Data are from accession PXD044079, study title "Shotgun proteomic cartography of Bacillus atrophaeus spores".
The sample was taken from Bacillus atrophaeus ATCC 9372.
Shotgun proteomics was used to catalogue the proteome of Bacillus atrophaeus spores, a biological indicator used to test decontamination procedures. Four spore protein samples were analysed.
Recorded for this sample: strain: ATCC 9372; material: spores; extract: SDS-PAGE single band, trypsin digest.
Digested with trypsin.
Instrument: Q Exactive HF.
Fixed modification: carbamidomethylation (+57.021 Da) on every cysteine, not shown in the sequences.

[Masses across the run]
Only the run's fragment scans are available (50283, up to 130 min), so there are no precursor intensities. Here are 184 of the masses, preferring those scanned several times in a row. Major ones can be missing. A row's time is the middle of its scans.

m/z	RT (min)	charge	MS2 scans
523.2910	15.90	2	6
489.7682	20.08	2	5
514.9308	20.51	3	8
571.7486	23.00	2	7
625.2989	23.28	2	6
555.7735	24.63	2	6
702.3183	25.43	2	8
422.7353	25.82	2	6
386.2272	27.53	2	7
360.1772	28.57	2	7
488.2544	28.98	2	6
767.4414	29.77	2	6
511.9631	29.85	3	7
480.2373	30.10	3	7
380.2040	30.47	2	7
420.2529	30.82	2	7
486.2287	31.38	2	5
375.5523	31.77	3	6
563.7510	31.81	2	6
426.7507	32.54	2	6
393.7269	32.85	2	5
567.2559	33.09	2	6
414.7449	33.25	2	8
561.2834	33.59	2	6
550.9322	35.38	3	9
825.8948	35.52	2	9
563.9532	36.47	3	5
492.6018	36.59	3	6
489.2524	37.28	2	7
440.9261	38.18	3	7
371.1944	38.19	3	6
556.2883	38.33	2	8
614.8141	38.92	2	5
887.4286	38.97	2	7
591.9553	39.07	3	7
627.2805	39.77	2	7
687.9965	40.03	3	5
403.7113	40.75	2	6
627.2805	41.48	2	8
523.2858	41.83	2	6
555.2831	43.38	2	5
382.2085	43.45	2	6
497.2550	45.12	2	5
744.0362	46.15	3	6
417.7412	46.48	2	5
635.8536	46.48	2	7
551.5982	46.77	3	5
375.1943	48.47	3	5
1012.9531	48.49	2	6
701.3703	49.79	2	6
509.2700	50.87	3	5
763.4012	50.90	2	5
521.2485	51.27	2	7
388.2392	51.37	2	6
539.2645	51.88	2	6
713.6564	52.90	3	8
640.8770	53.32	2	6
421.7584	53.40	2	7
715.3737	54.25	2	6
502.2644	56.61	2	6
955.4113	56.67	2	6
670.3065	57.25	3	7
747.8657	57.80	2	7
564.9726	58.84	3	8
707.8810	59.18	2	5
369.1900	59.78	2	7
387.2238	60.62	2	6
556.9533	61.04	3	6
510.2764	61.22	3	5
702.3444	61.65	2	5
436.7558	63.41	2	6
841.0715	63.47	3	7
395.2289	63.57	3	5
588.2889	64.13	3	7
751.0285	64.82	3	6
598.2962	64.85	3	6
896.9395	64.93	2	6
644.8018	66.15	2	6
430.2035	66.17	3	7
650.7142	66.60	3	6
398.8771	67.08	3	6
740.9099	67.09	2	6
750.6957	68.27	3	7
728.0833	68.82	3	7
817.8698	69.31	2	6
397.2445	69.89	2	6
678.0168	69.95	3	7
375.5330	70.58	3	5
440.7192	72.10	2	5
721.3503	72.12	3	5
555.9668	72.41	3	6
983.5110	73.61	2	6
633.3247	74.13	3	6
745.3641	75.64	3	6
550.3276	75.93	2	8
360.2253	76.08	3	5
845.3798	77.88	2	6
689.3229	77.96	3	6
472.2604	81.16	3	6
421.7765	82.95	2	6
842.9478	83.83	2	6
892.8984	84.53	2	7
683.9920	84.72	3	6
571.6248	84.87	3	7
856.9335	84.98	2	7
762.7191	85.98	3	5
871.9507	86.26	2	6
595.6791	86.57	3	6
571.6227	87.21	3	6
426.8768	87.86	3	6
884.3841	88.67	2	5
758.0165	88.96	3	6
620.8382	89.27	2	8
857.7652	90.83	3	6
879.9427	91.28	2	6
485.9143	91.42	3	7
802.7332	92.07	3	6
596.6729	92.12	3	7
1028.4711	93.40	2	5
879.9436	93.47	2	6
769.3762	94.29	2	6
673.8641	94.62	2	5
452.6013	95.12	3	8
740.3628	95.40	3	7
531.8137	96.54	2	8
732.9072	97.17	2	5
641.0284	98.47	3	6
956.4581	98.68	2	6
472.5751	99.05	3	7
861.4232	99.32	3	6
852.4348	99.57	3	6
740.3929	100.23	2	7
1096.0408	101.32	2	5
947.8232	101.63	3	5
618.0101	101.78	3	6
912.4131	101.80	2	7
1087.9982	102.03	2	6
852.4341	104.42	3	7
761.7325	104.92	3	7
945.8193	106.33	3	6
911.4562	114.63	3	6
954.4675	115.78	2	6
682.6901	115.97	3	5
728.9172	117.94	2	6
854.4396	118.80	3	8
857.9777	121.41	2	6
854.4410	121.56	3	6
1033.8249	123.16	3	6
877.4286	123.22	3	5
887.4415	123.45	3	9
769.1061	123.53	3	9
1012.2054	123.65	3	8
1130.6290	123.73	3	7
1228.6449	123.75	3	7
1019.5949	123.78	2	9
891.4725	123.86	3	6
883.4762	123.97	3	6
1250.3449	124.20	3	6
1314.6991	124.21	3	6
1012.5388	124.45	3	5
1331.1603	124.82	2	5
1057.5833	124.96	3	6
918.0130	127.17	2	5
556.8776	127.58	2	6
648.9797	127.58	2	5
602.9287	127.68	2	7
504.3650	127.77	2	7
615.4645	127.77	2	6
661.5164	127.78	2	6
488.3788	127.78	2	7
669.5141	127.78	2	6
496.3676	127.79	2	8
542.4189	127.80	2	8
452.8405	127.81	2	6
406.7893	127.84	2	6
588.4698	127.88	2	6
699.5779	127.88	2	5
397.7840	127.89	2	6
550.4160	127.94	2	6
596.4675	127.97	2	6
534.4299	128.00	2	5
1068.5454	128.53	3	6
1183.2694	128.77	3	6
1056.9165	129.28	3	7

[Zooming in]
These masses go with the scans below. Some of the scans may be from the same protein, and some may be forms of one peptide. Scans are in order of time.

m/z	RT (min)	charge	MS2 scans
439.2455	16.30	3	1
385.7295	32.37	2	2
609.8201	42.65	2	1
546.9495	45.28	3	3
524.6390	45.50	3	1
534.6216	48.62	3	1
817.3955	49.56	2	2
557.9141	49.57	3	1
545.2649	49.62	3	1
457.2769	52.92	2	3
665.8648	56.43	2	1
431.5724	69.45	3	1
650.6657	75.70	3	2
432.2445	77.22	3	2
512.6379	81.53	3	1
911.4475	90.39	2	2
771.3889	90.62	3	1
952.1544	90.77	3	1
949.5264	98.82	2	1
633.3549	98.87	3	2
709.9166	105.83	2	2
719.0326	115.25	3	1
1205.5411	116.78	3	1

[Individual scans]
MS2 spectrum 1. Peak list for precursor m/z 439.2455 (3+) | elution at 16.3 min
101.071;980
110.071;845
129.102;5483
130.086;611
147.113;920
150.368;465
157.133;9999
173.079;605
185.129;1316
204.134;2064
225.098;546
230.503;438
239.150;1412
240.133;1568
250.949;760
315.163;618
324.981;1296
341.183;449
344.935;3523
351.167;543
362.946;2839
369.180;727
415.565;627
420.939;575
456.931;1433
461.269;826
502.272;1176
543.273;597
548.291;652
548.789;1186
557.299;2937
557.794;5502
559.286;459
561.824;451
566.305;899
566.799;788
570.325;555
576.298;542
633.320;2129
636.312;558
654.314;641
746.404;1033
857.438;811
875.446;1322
Best match: AIQKELGDKEGK, probability 99%
Fragment ions:
m/z 147.113: y1
m/z 204.134: y2
m/z 461.269: y4
m/z 576.298: y5
m/z 633.320: y6
m/z 746.404: y7
m/z 875.446: y8
m/z 502.272: y9 2+
m/z 566.305: y10 2+
m/z 415.565: y11 3+
m/z 185.129: b2
m/z 570.325: b5
m/z 129.102: y1-H2O
m/z 130.086: y1-NH3
m/z 315.163: y3-H2O
m/z 857.438: y8-H2O
m/z 557.299: y10-H2O 2+
m/z 557.794: y10-NH3 2+
m/z 548.291: b10-NH3 2+
m/z 157.133: a2
m/z 101.071: imm(Q)

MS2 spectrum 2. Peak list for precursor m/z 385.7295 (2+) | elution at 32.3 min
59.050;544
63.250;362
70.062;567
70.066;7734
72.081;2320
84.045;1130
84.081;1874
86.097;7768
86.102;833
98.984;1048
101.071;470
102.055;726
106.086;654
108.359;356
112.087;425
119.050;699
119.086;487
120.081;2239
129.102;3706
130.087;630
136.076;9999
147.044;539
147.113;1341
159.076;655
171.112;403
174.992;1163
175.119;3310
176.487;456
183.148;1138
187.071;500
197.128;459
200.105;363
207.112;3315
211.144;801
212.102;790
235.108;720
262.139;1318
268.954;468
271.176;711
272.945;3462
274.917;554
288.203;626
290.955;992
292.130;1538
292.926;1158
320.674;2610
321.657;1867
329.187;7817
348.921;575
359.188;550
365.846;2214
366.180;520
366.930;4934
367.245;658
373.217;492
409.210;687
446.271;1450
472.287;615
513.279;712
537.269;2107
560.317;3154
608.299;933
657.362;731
Best match: LPNGTIR, probability 95%
Fragment ions:
m/z 175.119: y1
m/z 288.203: y2
m/z 446.271: y4
m/z 560.317: y5
m/z 657.362: y6
m/z 329.187: y6 2+
m/z 211.144: b2
m/z 271.176: y2-NH3
m/z 320.674: y6-NH3 2+
m/z 183.148: a2
m/z 70.066: imm(P)
m/z 86.097: imm(L/I)
m/z 112.087: imm(R-NH3)

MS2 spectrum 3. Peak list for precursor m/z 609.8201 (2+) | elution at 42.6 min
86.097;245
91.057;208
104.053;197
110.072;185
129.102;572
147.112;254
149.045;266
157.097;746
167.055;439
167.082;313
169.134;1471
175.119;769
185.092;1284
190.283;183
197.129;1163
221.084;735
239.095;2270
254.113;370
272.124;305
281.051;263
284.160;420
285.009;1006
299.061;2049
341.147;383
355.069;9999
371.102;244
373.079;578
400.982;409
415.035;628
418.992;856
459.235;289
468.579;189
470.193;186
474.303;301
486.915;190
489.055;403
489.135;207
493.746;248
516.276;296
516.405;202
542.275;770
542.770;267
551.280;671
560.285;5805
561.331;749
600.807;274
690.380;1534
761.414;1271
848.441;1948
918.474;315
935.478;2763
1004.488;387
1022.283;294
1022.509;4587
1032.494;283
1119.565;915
Best match: VPSSSAESSVIR, probability 99%
Fragment ions:
m/z 175.119: y1
m/z 474.303: y4
m/z 561.331: y5
m/z 690.380: y6
m/z 761.414: y7
m/z 848.441: y8
m/z 935.478: y9
m/z 1022.509: y10
m/z 1119.565: y11
m/z 560.285: y11 2+
m/z 197.129: b2
m/z 284.160: b3
m/z 459.235: y9-H2O 2+
m/z 551.280: y11-H2O 2+
m/z 169.134: a2
m/z 157.097: int PS-CO
m/z 167.082: int PS-H2O
m/z 185.092: int PS
m/z 254.113: int PSS-H2O
m/z 272.124: int PSS
m/z 86.097: imm(L/I)

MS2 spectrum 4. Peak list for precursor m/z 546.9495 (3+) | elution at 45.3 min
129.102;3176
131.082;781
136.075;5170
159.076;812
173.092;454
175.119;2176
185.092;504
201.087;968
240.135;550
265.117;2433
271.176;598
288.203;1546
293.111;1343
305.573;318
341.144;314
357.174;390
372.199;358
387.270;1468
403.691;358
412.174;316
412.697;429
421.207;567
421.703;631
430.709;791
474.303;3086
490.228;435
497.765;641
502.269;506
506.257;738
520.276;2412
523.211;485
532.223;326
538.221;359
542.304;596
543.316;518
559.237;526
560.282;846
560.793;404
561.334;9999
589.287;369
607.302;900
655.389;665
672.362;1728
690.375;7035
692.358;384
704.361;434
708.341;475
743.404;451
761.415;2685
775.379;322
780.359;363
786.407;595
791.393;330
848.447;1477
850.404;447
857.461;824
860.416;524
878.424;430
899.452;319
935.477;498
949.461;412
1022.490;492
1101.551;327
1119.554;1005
Relative to scan 3, the neutral mass is about 420.20 Da heavier. Recurring here: that scan's y4, y5, y6, y7, y8, y9, y11 and y11 2+. Moved by the same mass: scan 3's b3 to 704.361 (b6 here).
Best match: YEKVPSSSAESSVIR, probability 99%
Fragment ions:
m/z 175.119: y1
m/z 288.203: y2
m/z 387.270: y3
m/z 474.303: y4
m/z 561.334: y5
m/z 690.375: y6
m/z 761.415: y7
m/z 848.447: y8
m/z 935.477: y9
m/z 1119.554: y11
m/z 560.282: y11 2+
m/z 293.111: b2
m/z 421.207: b3
m/z 520.276: b4
m/z 704.361: b6
m/z 791.393: b7
m/z 878.424: b8
m/z 949.461: b9
m/z 271.176: y2-NH3
m/z 672.362: y6-H2O
m/z 743.404: y7-H2O
m/z 1101.551: y11-H2O
m/z 502.269: b4-H2O
m/z 860.416: b8-H2O
m/z 430.709: b8-H2O 2+
m/z 265.117: a2
m/z 131.082: int SA-CO
m/z 159.076: int SA
m/z 173.092: int AE-CO
m/z 185.092: int PS
m/z 201.087: int AE
m/z 559.237: int PSSSAE
m/z 136.075: imm(Y)

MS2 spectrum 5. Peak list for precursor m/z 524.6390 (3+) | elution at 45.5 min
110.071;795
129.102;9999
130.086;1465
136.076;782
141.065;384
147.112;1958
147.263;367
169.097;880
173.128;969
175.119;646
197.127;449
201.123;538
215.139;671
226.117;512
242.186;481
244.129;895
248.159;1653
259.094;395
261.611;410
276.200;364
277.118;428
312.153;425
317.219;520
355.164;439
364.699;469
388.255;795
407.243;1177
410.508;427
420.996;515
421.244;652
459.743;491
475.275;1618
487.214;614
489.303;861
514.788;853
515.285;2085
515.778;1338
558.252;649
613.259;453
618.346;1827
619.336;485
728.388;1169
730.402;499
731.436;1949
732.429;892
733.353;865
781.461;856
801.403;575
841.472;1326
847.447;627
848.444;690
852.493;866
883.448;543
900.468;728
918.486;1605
Best match: LKDKQDILETAAVK, probability 99%
Fragment ions:
m/z 147.112: y1
m/z 317.219: y3
m/z 388.255: y4
m/z 489.303: y5
m/z 618.346: y6
m/z 731.436: y7
m/z 242.186: b2
m/z 728.388: b6
m/z 364.699: b6 2+
m/z 841.472: b7
m/z 421.244: b7 2+
m/z 129.102: y1-H2O
m/z 130.086: y1-NH3
m/z 619.336: b11-H2O 2+
m/z 226.117: int TAA-H2O
m/z 244.129: int TAA
m/z 487.214: int DKQD

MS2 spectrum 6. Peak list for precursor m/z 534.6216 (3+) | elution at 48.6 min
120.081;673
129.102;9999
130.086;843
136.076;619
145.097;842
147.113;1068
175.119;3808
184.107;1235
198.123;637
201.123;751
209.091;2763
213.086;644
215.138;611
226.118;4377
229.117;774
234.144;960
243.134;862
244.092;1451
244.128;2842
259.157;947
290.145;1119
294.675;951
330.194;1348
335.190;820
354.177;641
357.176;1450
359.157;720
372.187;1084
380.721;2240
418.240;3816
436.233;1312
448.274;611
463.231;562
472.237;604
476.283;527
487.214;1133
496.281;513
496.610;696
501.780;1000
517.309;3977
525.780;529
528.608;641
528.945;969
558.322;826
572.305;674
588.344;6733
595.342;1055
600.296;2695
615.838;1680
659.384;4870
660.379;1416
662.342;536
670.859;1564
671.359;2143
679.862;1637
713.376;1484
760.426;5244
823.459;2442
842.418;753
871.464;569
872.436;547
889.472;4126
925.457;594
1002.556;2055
Best match: DKQDILETAAVKDR, probability 99%
Fragment ions:
m/z 175.119: y1
m/z 290.145: y2
m/z 418.240: y3
m/z 517.309: y4
m/z 259.157: y4 2+
m/z 588.344: y5
m/z 294.675: y5 2+
m/z 659.384: y6
m/z 330.194: y6 2+
m/z 760.426: y7
m/z 380.721: y7 2+
m/z 889.472: y8
m/z 1002.556: y9
m/z 501.780: y9 2+
m/z 558.322: y10 2+
m/z 615.838: y11 2+
m/z 679.862: y12 2+
m/z 244.128: b2
m/z 372.187: b3
m/z 487.214: b4
m/z 600.296: b5
m/z 713.376: b6
m/z 842.418: b7
m/z 472.237: b8 2+
m/z 871.464: y8-H2O
m/z 872.436: y8-NH3
m/z 436.233: y8-H2O 2+
m/z 670.859: y12-H2O 2+
m/z 671.359: y12-NH3 2+
m/z 226.118: b2-H2O
m/z 354.177: b3-H2O
m/z 925.457: b8-H2O
m/z 463.231: b8-H2O 2+
m/z 572.305: a5
m/z 528.608: parent-H2O 3+
m/z 528.945: parent-NH3 3+
m/z 201.123: int DI-CO
m/z 215.138: int LE-CO
m/z 229.117: int DI
m/z 243.134: int LE
m/z 244.092: int QD
m/z 357.176: int QDI
Likely interfering peptide: DKDIFITSK, 2+, precursor 533.79. Ions: y1 147.113, y2 234.144, y3 335.190, b3 359.157, y4 448.274, y5 595.342

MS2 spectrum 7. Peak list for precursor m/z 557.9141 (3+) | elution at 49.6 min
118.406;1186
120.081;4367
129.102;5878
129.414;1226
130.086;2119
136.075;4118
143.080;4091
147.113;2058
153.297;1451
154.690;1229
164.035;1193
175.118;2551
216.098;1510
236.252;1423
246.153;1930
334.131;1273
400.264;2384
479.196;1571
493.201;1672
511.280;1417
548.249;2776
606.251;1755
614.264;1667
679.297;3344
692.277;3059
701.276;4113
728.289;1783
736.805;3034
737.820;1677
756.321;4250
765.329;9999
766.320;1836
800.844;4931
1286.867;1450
Best match: AAGDLLDEEHHGLEK and a calcium ion in place of two protons (+37.947 Da), position not fixed by the fragments, probability 40%; another sequence or form, probability 60%
Fragment ions:
m/z 147.113: y1
m/z 679.297: y11 2+
m/z 736.805: y12 2+
m/z 765.329: y13 2+
m/z 800.844: y14 2+
m/z 143.080: b2
m/z 129.102: y1-H2O
m/z 130.086: y1-NH3
m/z 728.289: y12-NH3 2+
m/z 756.321: y13-H2O 2+

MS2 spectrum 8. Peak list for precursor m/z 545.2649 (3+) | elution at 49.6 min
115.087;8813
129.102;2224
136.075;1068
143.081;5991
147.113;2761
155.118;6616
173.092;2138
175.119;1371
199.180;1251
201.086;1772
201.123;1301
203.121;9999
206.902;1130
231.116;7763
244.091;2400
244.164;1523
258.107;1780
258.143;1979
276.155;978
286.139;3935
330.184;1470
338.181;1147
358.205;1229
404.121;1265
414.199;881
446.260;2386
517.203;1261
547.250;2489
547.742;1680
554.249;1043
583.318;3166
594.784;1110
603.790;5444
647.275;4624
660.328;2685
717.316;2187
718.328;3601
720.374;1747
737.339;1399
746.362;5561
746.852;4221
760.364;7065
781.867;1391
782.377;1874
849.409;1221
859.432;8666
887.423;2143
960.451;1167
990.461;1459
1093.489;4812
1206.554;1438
Best match: AAGDLLDEEHHGLEK, probability 99%
Fragment ions:
m/z 147.113: y1
m/z 276.155: y2
m/z 446.260: y4
m/z 583.318: y5
m/z 720.374: y6
m/z 849.409: y7
m/z 1093.489: y9
m/z 547.250: y9 2+
m/z 1206.554: y10
m/z 603.790: y10 2+
m/z 660.328: y11 2+
m/z 746.362: y13 2+
m/z 781.867: y14 2+
m/z 143.081: b2
m/z 129.102: y1-H2O
m/z 258.143: y2-H2O
m/z 960.451: y8-H2O
m/z 594.784: y10-H2O 2+
m/z 737.339: y13-H2O 2+
m/z 115.087: a2
m/z 244.091: int AGD
m/z 286.139: int GDL
Likely interfering peptide: VMVICENPK, 2+, precursor 545.28. Ions: b2 231.116, y2 244.164, b3 330.184, y3 358.205, y6 760.364, y7 859.432

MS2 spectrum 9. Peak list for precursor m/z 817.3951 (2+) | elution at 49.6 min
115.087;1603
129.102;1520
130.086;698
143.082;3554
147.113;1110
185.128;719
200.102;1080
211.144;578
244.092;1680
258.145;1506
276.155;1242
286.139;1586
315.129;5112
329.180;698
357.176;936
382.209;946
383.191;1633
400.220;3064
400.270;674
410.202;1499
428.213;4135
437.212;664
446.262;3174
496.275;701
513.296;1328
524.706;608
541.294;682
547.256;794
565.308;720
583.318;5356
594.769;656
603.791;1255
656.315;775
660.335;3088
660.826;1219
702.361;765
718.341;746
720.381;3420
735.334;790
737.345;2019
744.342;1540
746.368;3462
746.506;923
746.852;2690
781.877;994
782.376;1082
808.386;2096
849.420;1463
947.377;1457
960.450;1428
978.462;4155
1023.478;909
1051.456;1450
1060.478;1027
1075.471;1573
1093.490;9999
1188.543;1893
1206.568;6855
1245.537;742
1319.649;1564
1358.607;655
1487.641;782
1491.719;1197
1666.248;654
Same neutral mass as scan 8, in a different charge state and at about the same time. Shared peaks include scan 8's y7, y9, y9 2+, y10, y10 2+, y11 2+, y13 2+ and y14 2+.
Best match: AAGDLLDEEHHGLEK, probability 99%
Fragment ions:
m/z 147.113: y1
m/z 276.155: y2
m/z 446.262: y4
m/z 583.318: y5
m/z 720.381: y6
m/z 849.420: y7
m/z 978.462: y8
m/z 1093.490: y9
m/z 547.256: y9 2+
m/z 1206.568: y10
m/z 603.791: y10 2+
m/z 1319.649: y11
m/z 660.335: y11 2+
m/z 1491.719: y13
m/z 746.368: y13 2+
m/z 781.877: y14 2+
m/z 143.082: b2
m/z 200.102: b3
m/z 315.129: b4
m/z 428.213: b5
m/z 541.294: b6
m/z 656.315: b7
m/z 1051.456: b10
m/z 1188.543: b11
m/z 594.769: b11 2+
m/z 1245.537: b12
m/z 1358.607: b13
m/z 744.342: b14 2+
m/z 129.102: y1-H2O
m/z 130.086: y1-NH3
m/z 258.145: y2-H2O
m/z 565.308: y5-H2O
m/z 702.361: y6-H2O
m/z 960.450: y8-H2O
m/z 1075.471: y9-H2O
m/z 737.345: y13-H2O 2+
m/z 410.202: b5-H2O
m/z 735.334: b14-H2O 2+
m/z 115.087: a2
m/z 400.220: a5
m/z 1023.478: a10
m/z 808.386: parent-H2O 2+
m/z 244.092: int AGD
m/z 286.139: int GDL
m/z 357.176: int AGDL
m/z 437.212: int HGLE
m/z 782.376: y14 2+ isotope

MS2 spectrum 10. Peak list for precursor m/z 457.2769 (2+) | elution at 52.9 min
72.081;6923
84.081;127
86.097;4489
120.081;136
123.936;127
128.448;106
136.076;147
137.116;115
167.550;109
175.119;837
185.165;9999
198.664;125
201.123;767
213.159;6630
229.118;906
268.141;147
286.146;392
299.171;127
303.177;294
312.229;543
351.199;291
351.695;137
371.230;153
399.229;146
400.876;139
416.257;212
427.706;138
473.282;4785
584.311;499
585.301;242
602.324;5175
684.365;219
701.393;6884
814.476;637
Best match: VLVEGIQR, probability 99%
Fragment ions:
m/z 175.119: y1
m/z 303.177: y2
m/z 416.257: y3
m/z 473.282: y4
m/z 602.324: y5
m/z 701.393: y6
m/z 351.199: y6 2+
m/z 814.476: y7
m/z 213.159: b2
m/z 312.229: b3
m/z 584.311: y5-H2O
m/z 585.301: y5-NH3
m/z 684.365: y6-NH3
m/z 185.165: a2
m/z 201.123: int VE-CO
m/z 229.118: int VE
m/z 299.171: int GIQ
m/z 72.081: imm(V)
m/z 86.097: imm(L/I)

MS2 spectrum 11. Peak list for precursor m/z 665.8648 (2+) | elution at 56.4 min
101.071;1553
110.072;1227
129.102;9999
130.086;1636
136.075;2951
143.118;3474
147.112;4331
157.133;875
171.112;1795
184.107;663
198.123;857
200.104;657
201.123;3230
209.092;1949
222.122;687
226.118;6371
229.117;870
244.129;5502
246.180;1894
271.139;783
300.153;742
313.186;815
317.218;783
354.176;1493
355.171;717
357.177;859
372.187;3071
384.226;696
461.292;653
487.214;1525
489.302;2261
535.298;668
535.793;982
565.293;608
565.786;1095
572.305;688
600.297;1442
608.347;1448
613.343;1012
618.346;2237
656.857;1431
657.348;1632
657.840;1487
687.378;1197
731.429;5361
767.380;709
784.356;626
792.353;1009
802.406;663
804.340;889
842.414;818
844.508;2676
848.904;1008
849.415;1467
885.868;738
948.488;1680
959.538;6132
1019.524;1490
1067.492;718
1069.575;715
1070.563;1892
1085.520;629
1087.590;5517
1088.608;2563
Against scan 5, the neutral mass is about 241.18 Da lighter. Shared peaks include that scan's y1, y3, y5, y6 and y7. Moved by the same mass: that scan's b6 to 487.214 (b4 here), b7 to 600.297 (b5 here).
Best match: DKQDILETAAVK, probability 99%
Fragment ions:
m/z 147.112: y1
m/z 246.180: y2
m/z 317.218: y3
m/z 489.302: y5
m/z 618.346: y6
m/z 731.429: y7
m/z 844.508: y8
m/z 959.538: y9
m/z 1087.590: y10
m/z 608.347: y11 2+
m/z 244.129: b2
m/z 372.187: b3
m/z 487.214: b4
m/z 600.297: b5
m/z 842.414: b7
m/z 129.102: y1-H2O
m/z 130.086: y1-NH3
m/z 1069.575: y10-H2O
m/z 1070.563: y10-NH3
m/z 535.298: y10-H2O 2+
m/z 535.793: y10-NH3 2+
m/z 226.118: b2-H2O
m/z 354.176: b3-H2O
m/z 572.305: a5
m/z 656.857: parent-H2O 2+
m/z 657.348: parent-NH3 2+
m/z 143.118: int AV-CO
m/z 171.112: int AV
m/z 201.123: int DI-CO
m/z 229.117: int DI
m/z 357.177: int QDI
m/z 101.071: imm(Q)
Likely interfering peptide: IAQAVQEMWKK, 2+, precursor 666.36. Ions: b3 313.186, b4 384.226, y7 948.488, y8 1019.524

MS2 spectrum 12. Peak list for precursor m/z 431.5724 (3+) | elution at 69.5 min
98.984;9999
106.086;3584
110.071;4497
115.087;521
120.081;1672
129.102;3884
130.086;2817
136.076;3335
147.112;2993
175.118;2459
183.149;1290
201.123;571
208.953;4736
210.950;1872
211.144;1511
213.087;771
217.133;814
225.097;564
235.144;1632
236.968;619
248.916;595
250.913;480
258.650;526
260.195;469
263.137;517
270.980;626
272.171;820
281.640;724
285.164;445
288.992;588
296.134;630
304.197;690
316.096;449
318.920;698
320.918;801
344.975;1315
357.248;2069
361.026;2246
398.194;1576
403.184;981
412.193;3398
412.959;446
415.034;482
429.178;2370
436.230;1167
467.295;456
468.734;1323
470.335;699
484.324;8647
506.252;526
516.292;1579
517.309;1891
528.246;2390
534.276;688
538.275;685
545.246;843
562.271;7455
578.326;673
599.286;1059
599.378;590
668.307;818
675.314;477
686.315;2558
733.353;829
Best match: M[+15.9949]AD[-18.0106]IVASHLPLK, probability 85%; another sequence or form, probability 15%
Fragment ions:
m/z 147.112: y1
m/z 260.195: y2
m/z 357.248: y3
m/z 470.335: y4
m/z 304.197: y5 2+
m/z 316.096: b3
m/z 429.178: b4
m/z 528.246: b5
m/z 599.286: b6
m/z 686.315: b7
m/z 412.193: b8 2+
m/z 468.734: b9 2+
m/z 129.102: y1-H2O
m/z 130.086: y1-NH3
m/z 668.307: b7-H2O
m/z 403.184: b8-H2O 2+
m/z 296.134: int ASH
m/z 110.071: imm(H)

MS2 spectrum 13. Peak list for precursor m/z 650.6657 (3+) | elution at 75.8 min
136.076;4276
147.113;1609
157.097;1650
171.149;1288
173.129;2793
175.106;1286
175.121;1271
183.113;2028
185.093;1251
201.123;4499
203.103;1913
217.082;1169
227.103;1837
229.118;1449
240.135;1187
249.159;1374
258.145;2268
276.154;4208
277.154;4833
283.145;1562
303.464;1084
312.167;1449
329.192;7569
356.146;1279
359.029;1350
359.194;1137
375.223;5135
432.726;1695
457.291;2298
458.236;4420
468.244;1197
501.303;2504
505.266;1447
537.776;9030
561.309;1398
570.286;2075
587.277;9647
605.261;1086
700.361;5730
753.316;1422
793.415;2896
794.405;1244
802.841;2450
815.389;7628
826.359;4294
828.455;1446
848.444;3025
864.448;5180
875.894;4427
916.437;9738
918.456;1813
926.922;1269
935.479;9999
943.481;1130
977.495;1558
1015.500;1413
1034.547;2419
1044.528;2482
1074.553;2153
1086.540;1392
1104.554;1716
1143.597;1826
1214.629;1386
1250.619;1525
Best match: KISAETYAAVTDIEEPGR, probability 99%
Fragment ions:
m/z 175.121: y1
m/z 329.192: y3
m/z 458.236: y4
m/z 587.277: y5
m/z 700.361: y6
m/z 815.389: y7
m/z 916.437: y8
m/z 1015.500: y9
m/z 1086.540: y10
m/z 793.415: b7
m/z 864.448: b8
m/z 432.726: b8 2+
m/z 935.479: b9
m/z 468.244: b9 2+
m/z 1034.547: b10
m/z 1250.619: b12
m/z 312.167: y3-NH3
m/z 570.286: y11-H2O 2+
m/z 918.456: b9-NH3
m/z 173.129: int IS-CO
m/z 183.113: int IS-H2O
m/z 201.123: int IS
m/z 217.082: int TD
m/z 227.103: int EP
m/z 229.118: int DI
m/z 356.146: int EEP
m/z 136.076: imm(Y)

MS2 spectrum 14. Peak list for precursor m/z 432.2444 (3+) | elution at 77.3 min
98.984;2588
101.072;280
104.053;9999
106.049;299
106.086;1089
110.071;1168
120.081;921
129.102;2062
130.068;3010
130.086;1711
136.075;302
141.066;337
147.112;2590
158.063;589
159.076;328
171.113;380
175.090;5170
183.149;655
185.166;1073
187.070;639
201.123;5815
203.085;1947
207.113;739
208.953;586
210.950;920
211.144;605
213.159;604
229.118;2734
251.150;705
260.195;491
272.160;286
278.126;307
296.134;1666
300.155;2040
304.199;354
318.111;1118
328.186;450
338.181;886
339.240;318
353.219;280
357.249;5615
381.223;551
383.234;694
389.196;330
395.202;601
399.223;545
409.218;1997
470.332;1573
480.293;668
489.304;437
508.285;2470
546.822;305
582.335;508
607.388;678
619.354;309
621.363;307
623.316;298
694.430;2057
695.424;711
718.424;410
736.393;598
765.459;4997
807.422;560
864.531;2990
Compared with scan 12, the neutral mass is about 2.02 Da heavier. Shared peaks include that scan's y1, y2, y3, y4 and y5 2+. Shifted by that mass: that scan's b3 to 318.111.
Best match: MADIVASHLPLK, probability 99%
Fragment ions:
m/z 147.112: y1
m/z 260.195: y2
m/z 357.249: y3
m/z 470.332: y4
m/z 607.388: y5
m/z 304.199: y5 2+
m/z 694.430: y6
m/z 765.459: y7
m/z 383.234: y7 2+
m/z 864.531: y8
m/z 489.304: y9 2+
m/z 546.822: y10 2+
m/z 582.335: y11 2+
m/z 203.085: b2
m/z 318.111: b3
m/z 129.102: y1-H2O
m/z 130.086: y1-NH3
m/z 339.240: y3-H2O
m/z 175.090: a2
m/z 141.066: int AS-H2O
m/z 159.076: int AS
m/z 171.113: int VA
m/z 183.149: int LP-CO
m/z 185.166: int IV-CO
m/z 187.070: int AD
m/z 201.123: int DI-CO
m/z 211.144: int LP
m/z 213.159: int IV
m/z 229.118: int DI
m/z 251.150: int HL
m/z 278.126: int ASH-H2O
m/z 296.134: int ASH
m/z 300.155: int ADI
m/z 328.186: int DIV
m/z 338.181: int SHL
m/z 395.202: int VASH
m/z 399.223: int ADIV
m/z 409.218: int ASHL
m/z 104.053: imm(M)
m/z 110.071: imm(H)

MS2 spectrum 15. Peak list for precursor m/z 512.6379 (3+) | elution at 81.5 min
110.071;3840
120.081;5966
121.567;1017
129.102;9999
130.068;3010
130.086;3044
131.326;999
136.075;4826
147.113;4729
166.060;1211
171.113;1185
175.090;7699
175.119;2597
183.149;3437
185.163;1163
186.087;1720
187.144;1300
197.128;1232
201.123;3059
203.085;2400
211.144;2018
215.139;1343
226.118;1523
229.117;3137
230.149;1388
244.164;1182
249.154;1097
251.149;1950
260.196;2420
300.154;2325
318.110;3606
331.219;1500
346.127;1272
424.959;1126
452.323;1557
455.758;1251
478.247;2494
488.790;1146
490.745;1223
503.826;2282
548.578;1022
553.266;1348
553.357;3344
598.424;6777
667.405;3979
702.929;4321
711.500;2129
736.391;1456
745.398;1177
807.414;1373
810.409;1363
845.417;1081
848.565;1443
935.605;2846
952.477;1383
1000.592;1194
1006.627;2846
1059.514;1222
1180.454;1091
Relative to scan 14, this peptide measures about 241.18 Da heavier. Shared peaks include that scan's b2, b3, y1 and y2. Shifted by that mass: scan 14's y3 to 598.424 (y5 here), y4 to 711.500 (y6 here), y5 to 848.565 (y7 here), y6 to 935.605 (y8 here), y7 to 1006.627 (y9 here).
Best match: MADIVASHLPLKLK, probability 99%
Fragment ions:
m/z 147.113: y1
m/z 260.196: y2
m/z 598.424: y5
m/z 711.500: y6
m/z 848.565: y7
m/z 935.605: y8
m/z 1006.627: y9
m/z 503.826: y9 2+
m/z 553.357: y10 2+
m/z 667.405: y12 2+
m/z 702.929: y13 2+
m/z 203.085: b2
m/z 318.110: b3
m/z 129.102: y1-H2O
m/z 130.086: y1-NH3
m/z 175.090: a2
m/z 171.113: int VA
m/z 183.149: int LP-CO
m/z 201.123: int DI-CO
m/z 211.144: int LP
m/z 229.117: int DI
m/z 251.149: int HL
m/z 300.154: int ADI
m/z 452.323: int LPLK
m/z 110.071: imm(H)

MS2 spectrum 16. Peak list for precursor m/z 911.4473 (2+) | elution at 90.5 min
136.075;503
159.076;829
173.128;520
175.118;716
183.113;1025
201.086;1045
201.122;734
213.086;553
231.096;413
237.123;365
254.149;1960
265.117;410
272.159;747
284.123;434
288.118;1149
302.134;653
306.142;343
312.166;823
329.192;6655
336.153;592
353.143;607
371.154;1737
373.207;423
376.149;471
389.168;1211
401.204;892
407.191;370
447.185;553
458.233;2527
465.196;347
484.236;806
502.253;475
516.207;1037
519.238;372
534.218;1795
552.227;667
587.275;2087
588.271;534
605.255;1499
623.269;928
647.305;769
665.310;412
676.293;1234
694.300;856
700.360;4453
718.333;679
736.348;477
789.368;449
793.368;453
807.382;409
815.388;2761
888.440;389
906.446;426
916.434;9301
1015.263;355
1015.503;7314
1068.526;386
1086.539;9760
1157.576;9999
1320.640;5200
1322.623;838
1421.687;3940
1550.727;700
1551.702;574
Against scan 13, this peptide measures about 128.10 Da lighter. The peaks in common include that scan's y3, y4, y5, y6, y7, y8, y9 and y10. Moved by the same mass: that scan's b7 to 665.310 (b6 here), b8 to 736.348 (b7 here), b9 to 807.382 (b8 here), b10 to 906.446 (b9 here).
Best match: ISAETYAAVTDIEEPGR, probability 99%
Fragment ions:
m/z 175.118: y1
m/z 329.192: y3
m/z 458.233: y4
m/z 587.275: y5
m/z 700.360: y6
m/z 815.388: y7
m/z 916.434: y8
m/z 1015.503: y9
m/z 1086.539: y10
m/z 1157.576: y11
m/z 1320.640: y12
m/z 1421.687: y13
m/z 1550.727: y14
m/z 201.122: b2
m/z 272.159: b3
m/z 401.204: b4
m/z 502.253: b5
m/z 665.310: b6
m/z 736.348: b7
m/z 807.382: b8
m/z 906.446: b9
m/z 312.166: y3-NH3
m/z 1068.526: y10-H2O
m/z 183.113: b2-H2O
m/z 254.149: b3-H2O
m/z 484.236: b5-H2O
m/z 647.305: b6-H2O
m/z 718.333: b7-H2O
m/z 789.368: b8-H2O
m/z 888.440: b9-H2O
m/z 173.128: a2
m/z 373.207: a4
m/z 159.076: int SA
m/z 201.086: int AE
m/z 213.086: int ET-H2O
m/z 231.096: int ET
m/z 237.123: int TY-CO
m/z 265.117: int TY
m/z 284.123: int EPG
m/z 288.118: int SAE
m/z 302.134: int AET
m/z 306.142: int YAA
m/z 336.153: int TYA
m/z 389.168: int SAET
m/z 407.191: int TYAA
m/z 465.196: int AETY
m/z 136.075: imm(Y)

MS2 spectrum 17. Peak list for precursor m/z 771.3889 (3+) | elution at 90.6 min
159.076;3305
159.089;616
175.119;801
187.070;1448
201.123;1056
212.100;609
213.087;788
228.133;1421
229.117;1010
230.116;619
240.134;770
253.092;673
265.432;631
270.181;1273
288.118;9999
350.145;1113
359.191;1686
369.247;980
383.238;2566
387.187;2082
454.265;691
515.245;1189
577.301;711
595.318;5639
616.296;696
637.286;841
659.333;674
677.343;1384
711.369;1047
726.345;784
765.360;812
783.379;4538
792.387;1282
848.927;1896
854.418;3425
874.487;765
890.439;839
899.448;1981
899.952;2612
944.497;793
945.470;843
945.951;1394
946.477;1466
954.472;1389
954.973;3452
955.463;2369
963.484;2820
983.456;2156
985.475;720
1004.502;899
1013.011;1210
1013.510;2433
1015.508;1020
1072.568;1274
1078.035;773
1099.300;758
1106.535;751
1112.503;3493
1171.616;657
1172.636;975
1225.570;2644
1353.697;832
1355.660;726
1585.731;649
Best match: TGEVQTLTEKIEEAGMPDHVK, probability 99%
Fragment ions:
m/z 383.238: y3
m/z 595.318: y5
m/z 783.379: y7
m/z 854.418: y8
m/z 983.456: y9
m/z 1112.503: y10
m/z 1225.570: y11
m/z 1353.697: y12
m/z 677.343: y12 2+
m/z 792.387: y14 2+
m/z 848.927: y15 2+
m/z 899.448: y16 2+
m/z 963.484: y17 2+
m/z 1013.011: y18 2+
m/z 159.076: b2
m/z 288.118: b3
m/z 387.187: b4
m/z 515.245: b5
m/z 616.296: b6
m/z 577.301: y5-H2O
m/z 765.360: y7-H2O
m/z 890.439: y16-H2O 2+
m/z 954.472: y17-H2O 2+
m/z 954.973: y17-NH3 2+
m/z 1004.502: y18-NH3 2+
m/z 711.369: b7-H2O
m/z 359.191: a4
m/z 187.070: int GE
m/z 201.123: int EV-CO
m/z 213.087: int PD
m/z 228.133: int VQ
m/z 229.117: int EV
m/z 253.092: int DH
m/z 350.145: int PDH
m/z 899.952: y16 2+ isotope
m/z 1013.510: y18 2+ isotope

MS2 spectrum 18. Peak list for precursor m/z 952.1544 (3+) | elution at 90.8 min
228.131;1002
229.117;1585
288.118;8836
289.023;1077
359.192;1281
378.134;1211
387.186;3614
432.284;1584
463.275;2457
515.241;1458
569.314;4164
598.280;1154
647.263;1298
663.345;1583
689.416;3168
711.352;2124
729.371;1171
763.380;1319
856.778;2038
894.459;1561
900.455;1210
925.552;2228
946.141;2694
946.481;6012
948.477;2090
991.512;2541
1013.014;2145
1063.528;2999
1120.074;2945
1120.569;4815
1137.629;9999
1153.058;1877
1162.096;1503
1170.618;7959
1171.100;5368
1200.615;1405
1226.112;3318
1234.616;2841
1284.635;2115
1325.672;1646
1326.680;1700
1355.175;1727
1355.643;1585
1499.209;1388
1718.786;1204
Compared with scan 17, this peptide measures about 542.30 Da heavier. Recurring here: scan 17's b3, b4 and b5. Moved by the same mass, divided by the ion's charge: scan 17's y3 to 925.552 (y8 here), y5 to 1137.629 (y10 here), y7 to 1325.672 (y12 here), y12 2+ to 948.477 (y17 2+ here), y14 2+ to 1063.528 (y19 2+ here).
Best match: TGEVQTLTEKIEEAGMPDHVKETALK, probability 90%
Fragment ions:
m/z 432.284: y4
m/z 689.416: y6
m/z 925.552: y8
m/z 463.275: y8 2+
m/z 1137.629: y10
m/z 569.314: y10 2+
m/z 1325.672: y12
m/z 663.345: y12 2+
m/z 763.380: y14 2+
m/z 948.477: y17 2+
m/z 1013.014: y18 2+
m/z 1063.528: y19 2+
m/z 1120.074: y20 2+
m/z 1170.618: y21 2+
m/z 1234.616: y22 2+
m/z 288.118: b3
m/z 387.186: b4
m/z 515.241: b5
m/z 729.371: b7
m/z 1162.096: y21-NH3 2+
m/z 1226.112: y22-NH3 2+
m/z 598.280: b6-H2O
m/z 711.352: b7-H2O
m/z 359.192: a4
m/z 946.141: parent-H2O 3+
m/z 946.481: parent-NH3 3+
m/z 228.131: int VQ
m/z 229.117: int EV
m/z 1120.569: y20 2+ isotope
m/z 1326.680: y12 isotope

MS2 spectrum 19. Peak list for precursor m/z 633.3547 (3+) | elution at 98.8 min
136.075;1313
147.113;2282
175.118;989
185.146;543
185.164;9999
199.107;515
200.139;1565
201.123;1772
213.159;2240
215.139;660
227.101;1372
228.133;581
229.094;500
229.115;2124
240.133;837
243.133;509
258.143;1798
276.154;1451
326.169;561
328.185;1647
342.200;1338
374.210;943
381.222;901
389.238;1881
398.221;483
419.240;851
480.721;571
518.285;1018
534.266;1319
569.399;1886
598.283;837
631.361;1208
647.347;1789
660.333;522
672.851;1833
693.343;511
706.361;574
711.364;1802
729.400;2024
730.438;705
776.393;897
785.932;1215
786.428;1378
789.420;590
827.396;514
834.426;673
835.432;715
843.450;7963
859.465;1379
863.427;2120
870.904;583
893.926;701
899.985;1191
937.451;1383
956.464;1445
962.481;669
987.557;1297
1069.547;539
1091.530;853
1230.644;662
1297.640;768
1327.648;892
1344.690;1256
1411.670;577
Best match: VIDLINNEKEVLEIEK, probability 99%
Fragment ions:
m/z 147.113: y1
m/z 276.154: y2
m/z 389.238: y3
m/z 518.285: y4
m/z 631.361: y5
m/z 730.438: y6
m/z 859.465: y7
m/z 987.557: y8
m/z 1230.644: y10
m/z 1344.690: y11
m/z 672.851: y11 2+
m/z 729.400: y12 2+
m/z 785.932: y13 2+
m/z 843.450: y14 2+
m/z 899.985: y15 2+
m/z 213.159: b2
m/z 328.185: b3
m/z 258.143: y2-H2O
m/z 1327.648: y11-NH3
m/z 185.164: a2
m/z 200.139: int IN-CO
m/z 201.123: int ID-CO
m/z 215.139: int LE-CO
m/z 228.133: int IN
m/z 229.094: int NN
m/z 229.115: int ID
m/z 243.133: int LE
m/z 342.200: int IDL
m/z 786.428: y13 2+ isotope

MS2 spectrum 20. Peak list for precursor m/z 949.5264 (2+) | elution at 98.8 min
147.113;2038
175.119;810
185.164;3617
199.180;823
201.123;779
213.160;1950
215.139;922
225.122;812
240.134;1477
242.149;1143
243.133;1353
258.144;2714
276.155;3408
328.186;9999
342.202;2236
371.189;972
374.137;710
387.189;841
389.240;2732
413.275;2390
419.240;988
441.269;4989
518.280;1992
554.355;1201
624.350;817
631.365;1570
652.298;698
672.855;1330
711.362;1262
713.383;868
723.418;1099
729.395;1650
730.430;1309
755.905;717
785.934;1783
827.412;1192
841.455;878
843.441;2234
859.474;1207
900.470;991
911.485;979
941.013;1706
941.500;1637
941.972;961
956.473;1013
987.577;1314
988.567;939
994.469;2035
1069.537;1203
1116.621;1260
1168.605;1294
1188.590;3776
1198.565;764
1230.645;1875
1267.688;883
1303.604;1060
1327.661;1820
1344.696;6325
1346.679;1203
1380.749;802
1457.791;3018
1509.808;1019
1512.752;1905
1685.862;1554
Same neutral mass as scan 19, in a different charge state and at about the same time. Shared peaks include that scan's y7, y8, y10, y11, y11 2+, y12 2+, y13 2+ and y14 2+.
Best match: VIDLINNEKEVLEIEK, probability 99%
Fragment ions:
m/z 147.113: y1
m/z 276.155: y2
m/z 389.240: y3
m/z 518.280: y4
m/z 631.365: y5
m/z 730.430: y6
m/z 859.474: y7
m/z 987.577: y8
m/z 1116.621: y9
m/z 1230.645: y10
m/z 1344.696: y11
m/z 672.855: y11 2+
m/z 1457.791: y12
m/z 729.395: y12 2+
m/z 785.934: y13 2+
m/z 1685.862: y14
m/z 843.441: y14 2+
m/z 213.160: b2
m/z 328.186: b3
m/z 441.269: b4
m/z 554.355: b5
m/z 911.485: b8
m/z 1168.605: b10
m/z 1267.688: b11
m/z 1380.749: b12
m/z 1509.808: b13
m/z 258.144: y2-H2O
m/z 841.455: y7-H2O
m/z 1327.661: y11-NH3
m/z 185.164: a2
m/z 413.275: a4
m/z 941.013: parent-NH3 2+
m/z 215.139: int LE-CO
m/z 225.122: int LE-H2O
m/z 243.133: int LE
m/z 342.202: int IDL
m/z 387.189: int EKE

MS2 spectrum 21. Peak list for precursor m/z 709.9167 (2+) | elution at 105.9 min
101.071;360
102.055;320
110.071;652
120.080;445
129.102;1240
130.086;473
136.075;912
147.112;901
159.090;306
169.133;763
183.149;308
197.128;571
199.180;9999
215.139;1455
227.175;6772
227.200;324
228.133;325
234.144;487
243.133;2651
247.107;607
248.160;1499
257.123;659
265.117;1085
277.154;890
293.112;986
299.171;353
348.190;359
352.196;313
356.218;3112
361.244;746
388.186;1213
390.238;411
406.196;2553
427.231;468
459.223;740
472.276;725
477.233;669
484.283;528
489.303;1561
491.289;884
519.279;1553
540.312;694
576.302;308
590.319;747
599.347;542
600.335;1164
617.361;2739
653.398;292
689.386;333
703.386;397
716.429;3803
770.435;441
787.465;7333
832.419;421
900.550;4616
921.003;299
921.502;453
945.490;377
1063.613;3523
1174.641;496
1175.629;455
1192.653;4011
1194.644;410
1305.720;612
Best match: ILEYLAVQQLTK, probability 99%
Fragment ions:
m/z 147.112: y1
m/z 248.160: y2
m/z 361.244: y3
m/z 489.303: y4
m/z 617.361: y5
m/z 716.429: y6
m/z 787.465: y7
m/z 900.550: y8
m/z 1063.613: y9
m/z 1192.653: y10
m/z 227.175: b2
m/z 356.218: b3
m/z 519.279: b4
m/z 129.102: y1-H2O
m/z 130.086: y1-NH3
m/z 472.276: y4-NH3
m/z 599.347: y5-H2O
m/z 600.335: y5-NH3
m/z 770.435: y7-NH3
m/z 1174.641: y10-H2O
m/z 1175.629: y10-NH3
m/z 199.180: a2
m/z 491.289: a4
m/z 197.128: int LT-H2O
m/z 215.139: int LT
m/z 228.133: int VQ
m/z 243.133: int LE
m/z 257.123: int QQ
m/z 265.117: int EY-CO
m/z 277.154: int YL
m/z 293.112: int EY
m/z 299.171: int AVQ
m/z 348.190: int YLA
m/z 388.186: int LEY-H2O
m/z 406.196: int LEY
m/z 427.231: int AVQQ
m/z 477.233: int EYLA
m/z 101.071: imm(Q)
m/z 102.055: imm(E)
m/z 136.075: imm(Y)

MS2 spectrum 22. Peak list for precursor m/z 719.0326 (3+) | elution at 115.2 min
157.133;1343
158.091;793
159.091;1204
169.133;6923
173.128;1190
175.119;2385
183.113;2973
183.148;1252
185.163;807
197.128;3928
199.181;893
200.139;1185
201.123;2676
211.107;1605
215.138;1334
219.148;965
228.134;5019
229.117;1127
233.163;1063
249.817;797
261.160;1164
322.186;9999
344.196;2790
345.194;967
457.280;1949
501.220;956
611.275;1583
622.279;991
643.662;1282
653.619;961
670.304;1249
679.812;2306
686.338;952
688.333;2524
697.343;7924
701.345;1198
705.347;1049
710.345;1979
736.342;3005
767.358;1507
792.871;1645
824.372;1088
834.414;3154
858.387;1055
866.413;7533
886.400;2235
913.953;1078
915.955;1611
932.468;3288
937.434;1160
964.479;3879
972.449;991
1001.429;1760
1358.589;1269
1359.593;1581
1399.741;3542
Best match: LNPVFLLDEIDKM[+15.9949]SSDFR, probability 99%
Fragment ions:
m/z 175.119: y1
m/z 322.186: y2
m/z 611.275: y5
m/z 886.400: y7
m/z 1001.429: y8
m/z 501.220: y8 2+
m/z 622.279: y10 2+
m/z 1358.589: y11
m/z 736.342: y12 2+
m/z 792.871: y13 2+
m/z 866.413: y14 2+
m/z 915.955: y15 2+
m/z 964.479: y16 2+
m/z 228.134: b2
m/z 158.091: y1-NH3
m/z 937.434: y8-CH4SO
m/z 834.414: y14-CH4SO 2+
m/z 211.107: b2-NH3
m/z 200.139: a2
m/z 169.133: int PV-CO
m/z 197.128: int PV
m/z 201.123: int LD-CO
m/z 229.117: int LD
m/z 233.163: int FL-CO
m/z 261.160: int FL
m/z 344.196: int PVF
m/z 457.280: int PVFL
m/z 1359.593: y11 isotope

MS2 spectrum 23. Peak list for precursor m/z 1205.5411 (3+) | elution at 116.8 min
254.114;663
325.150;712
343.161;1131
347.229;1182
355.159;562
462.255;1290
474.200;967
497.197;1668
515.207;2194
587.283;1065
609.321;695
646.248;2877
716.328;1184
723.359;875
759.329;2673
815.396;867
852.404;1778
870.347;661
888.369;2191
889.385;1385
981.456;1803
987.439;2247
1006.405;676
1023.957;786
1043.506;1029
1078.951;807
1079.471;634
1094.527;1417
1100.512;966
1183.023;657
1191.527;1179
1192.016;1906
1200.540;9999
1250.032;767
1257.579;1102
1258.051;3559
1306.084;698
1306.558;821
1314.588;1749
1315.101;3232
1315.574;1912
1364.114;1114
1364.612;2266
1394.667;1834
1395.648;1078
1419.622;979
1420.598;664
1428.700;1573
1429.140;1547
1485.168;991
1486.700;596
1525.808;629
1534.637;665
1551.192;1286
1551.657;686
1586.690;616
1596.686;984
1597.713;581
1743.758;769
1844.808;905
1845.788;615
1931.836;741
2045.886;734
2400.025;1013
Best match: GDPSSAMLEVLDPEQNSTFSDHYIEENFDLSK, probability 99%
Fragment ions:
m/z 347.229: y3
m/z 462.255: y4
m/z 609.321: y5
m/z 723.359: y6
m/z 852.404: y7
m/z 981.456: y8
m/z 1094.527: y9
m/z 1257.579: y10
m/z 1394.667: y11
m/z 1596.686: y13
m/z 1743.758: y14
m/z 1844.808: y15
m/z 1931.836: y16
m/z 2045.886: y17
m/z 2400.025: y20
m/z 1200.540: y20 2+
m/z 1258.051: y21 2+
m/z 1314.588: y22 2+
m/z 1364.114: y23 2+
m/z 1485.168: y25 2+
m/z 515.207: b6
m/z 646.248: b7
m/z 759.329: b8
m/z 888.369: b9
m/z 987.439: b10
m/z 1100.512: b11
m/z 1078.951: y18-NH3 2+
m/z 1191.527: y20-H2O 2+
m/z 1192.016: y20-NH3 2+
m/z 1306.084: y22-NH3 2+
m/z 1419.622: y24-H2O 2+
m/z 497.197: b6-H2O
m/z 870.347: b9-H2O
m/z 343.161: int PSSA
m/z 355.159: int PEQ
m/z 474.200: int PSSAM
m/z 587.283: int PSSAML
m/z 1364.612: y23 2+ isotope

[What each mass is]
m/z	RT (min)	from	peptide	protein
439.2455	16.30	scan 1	AIQKELGDKEGK	lon
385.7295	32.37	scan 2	LPNGTIR	lon
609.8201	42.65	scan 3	VPSSSAESSVIR	lon
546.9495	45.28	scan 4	YEKVPSSSAESSVIR	lon
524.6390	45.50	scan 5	LKDKQDILETAAVK	lon
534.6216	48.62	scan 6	DKQDILETAAVKDR	lon
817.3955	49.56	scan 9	AAGDLLDEEHHGLEK	lon
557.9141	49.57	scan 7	AAGDLLDEEHHGLEK plus a calcium ion in place of two protons (+37.947 Da), site not determined (only a guess)	lon, if the peptide is right
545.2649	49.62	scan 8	AAGDLLDEEHHGLEK	lon
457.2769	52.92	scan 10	VLVEGIQR	lon
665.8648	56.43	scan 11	DKQDILETAAVK	lon
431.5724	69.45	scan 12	M[+15.9949]AD[-18.0106]IVASHLPLK	lon
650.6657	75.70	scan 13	KISAETYAAVTDIEEPGR	lon
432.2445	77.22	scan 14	MADIVASHLPLK	lon
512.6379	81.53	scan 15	MADIVASHLPLKLK	lon
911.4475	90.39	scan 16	ISAETYAAVTDIEEPGR	lon
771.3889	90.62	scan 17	TGEVQTLTEKIEEAGMPDHVK	lon
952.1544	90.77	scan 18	TGEVQTLTEKIEEAGMPDHVKETALK	lon
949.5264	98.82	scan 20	VIDLINNEKEVLEIEK	lon
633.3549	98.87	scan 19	VIDLINNEKEVLEIEK	lon
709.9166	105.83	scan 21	ILEYLAVQQLTK	lon
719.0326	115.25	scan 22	LNPVFLLDEIDKM[+15.9949]SSDFR	lon
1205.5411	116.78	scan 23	GDPSSAMLEVLDPEQNSTFSDHYIEENFDLSK	lon

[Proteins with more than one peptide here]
- Scans 1, 2, 3, 4, 5, 6, 8, 9, 10, 11, 12, 13, 14, 15, 16, 17, 18, 19, 20, 21, 22 and 23: 19 peptides of Lon protease (lon, A0ABM5LZH6). These scans cover residues 81-95, 145-190, 194-209, 234-271, 276-290, 313-327, 332-343 and 414-463 of its 774 residues. Scan 7 may belong here too.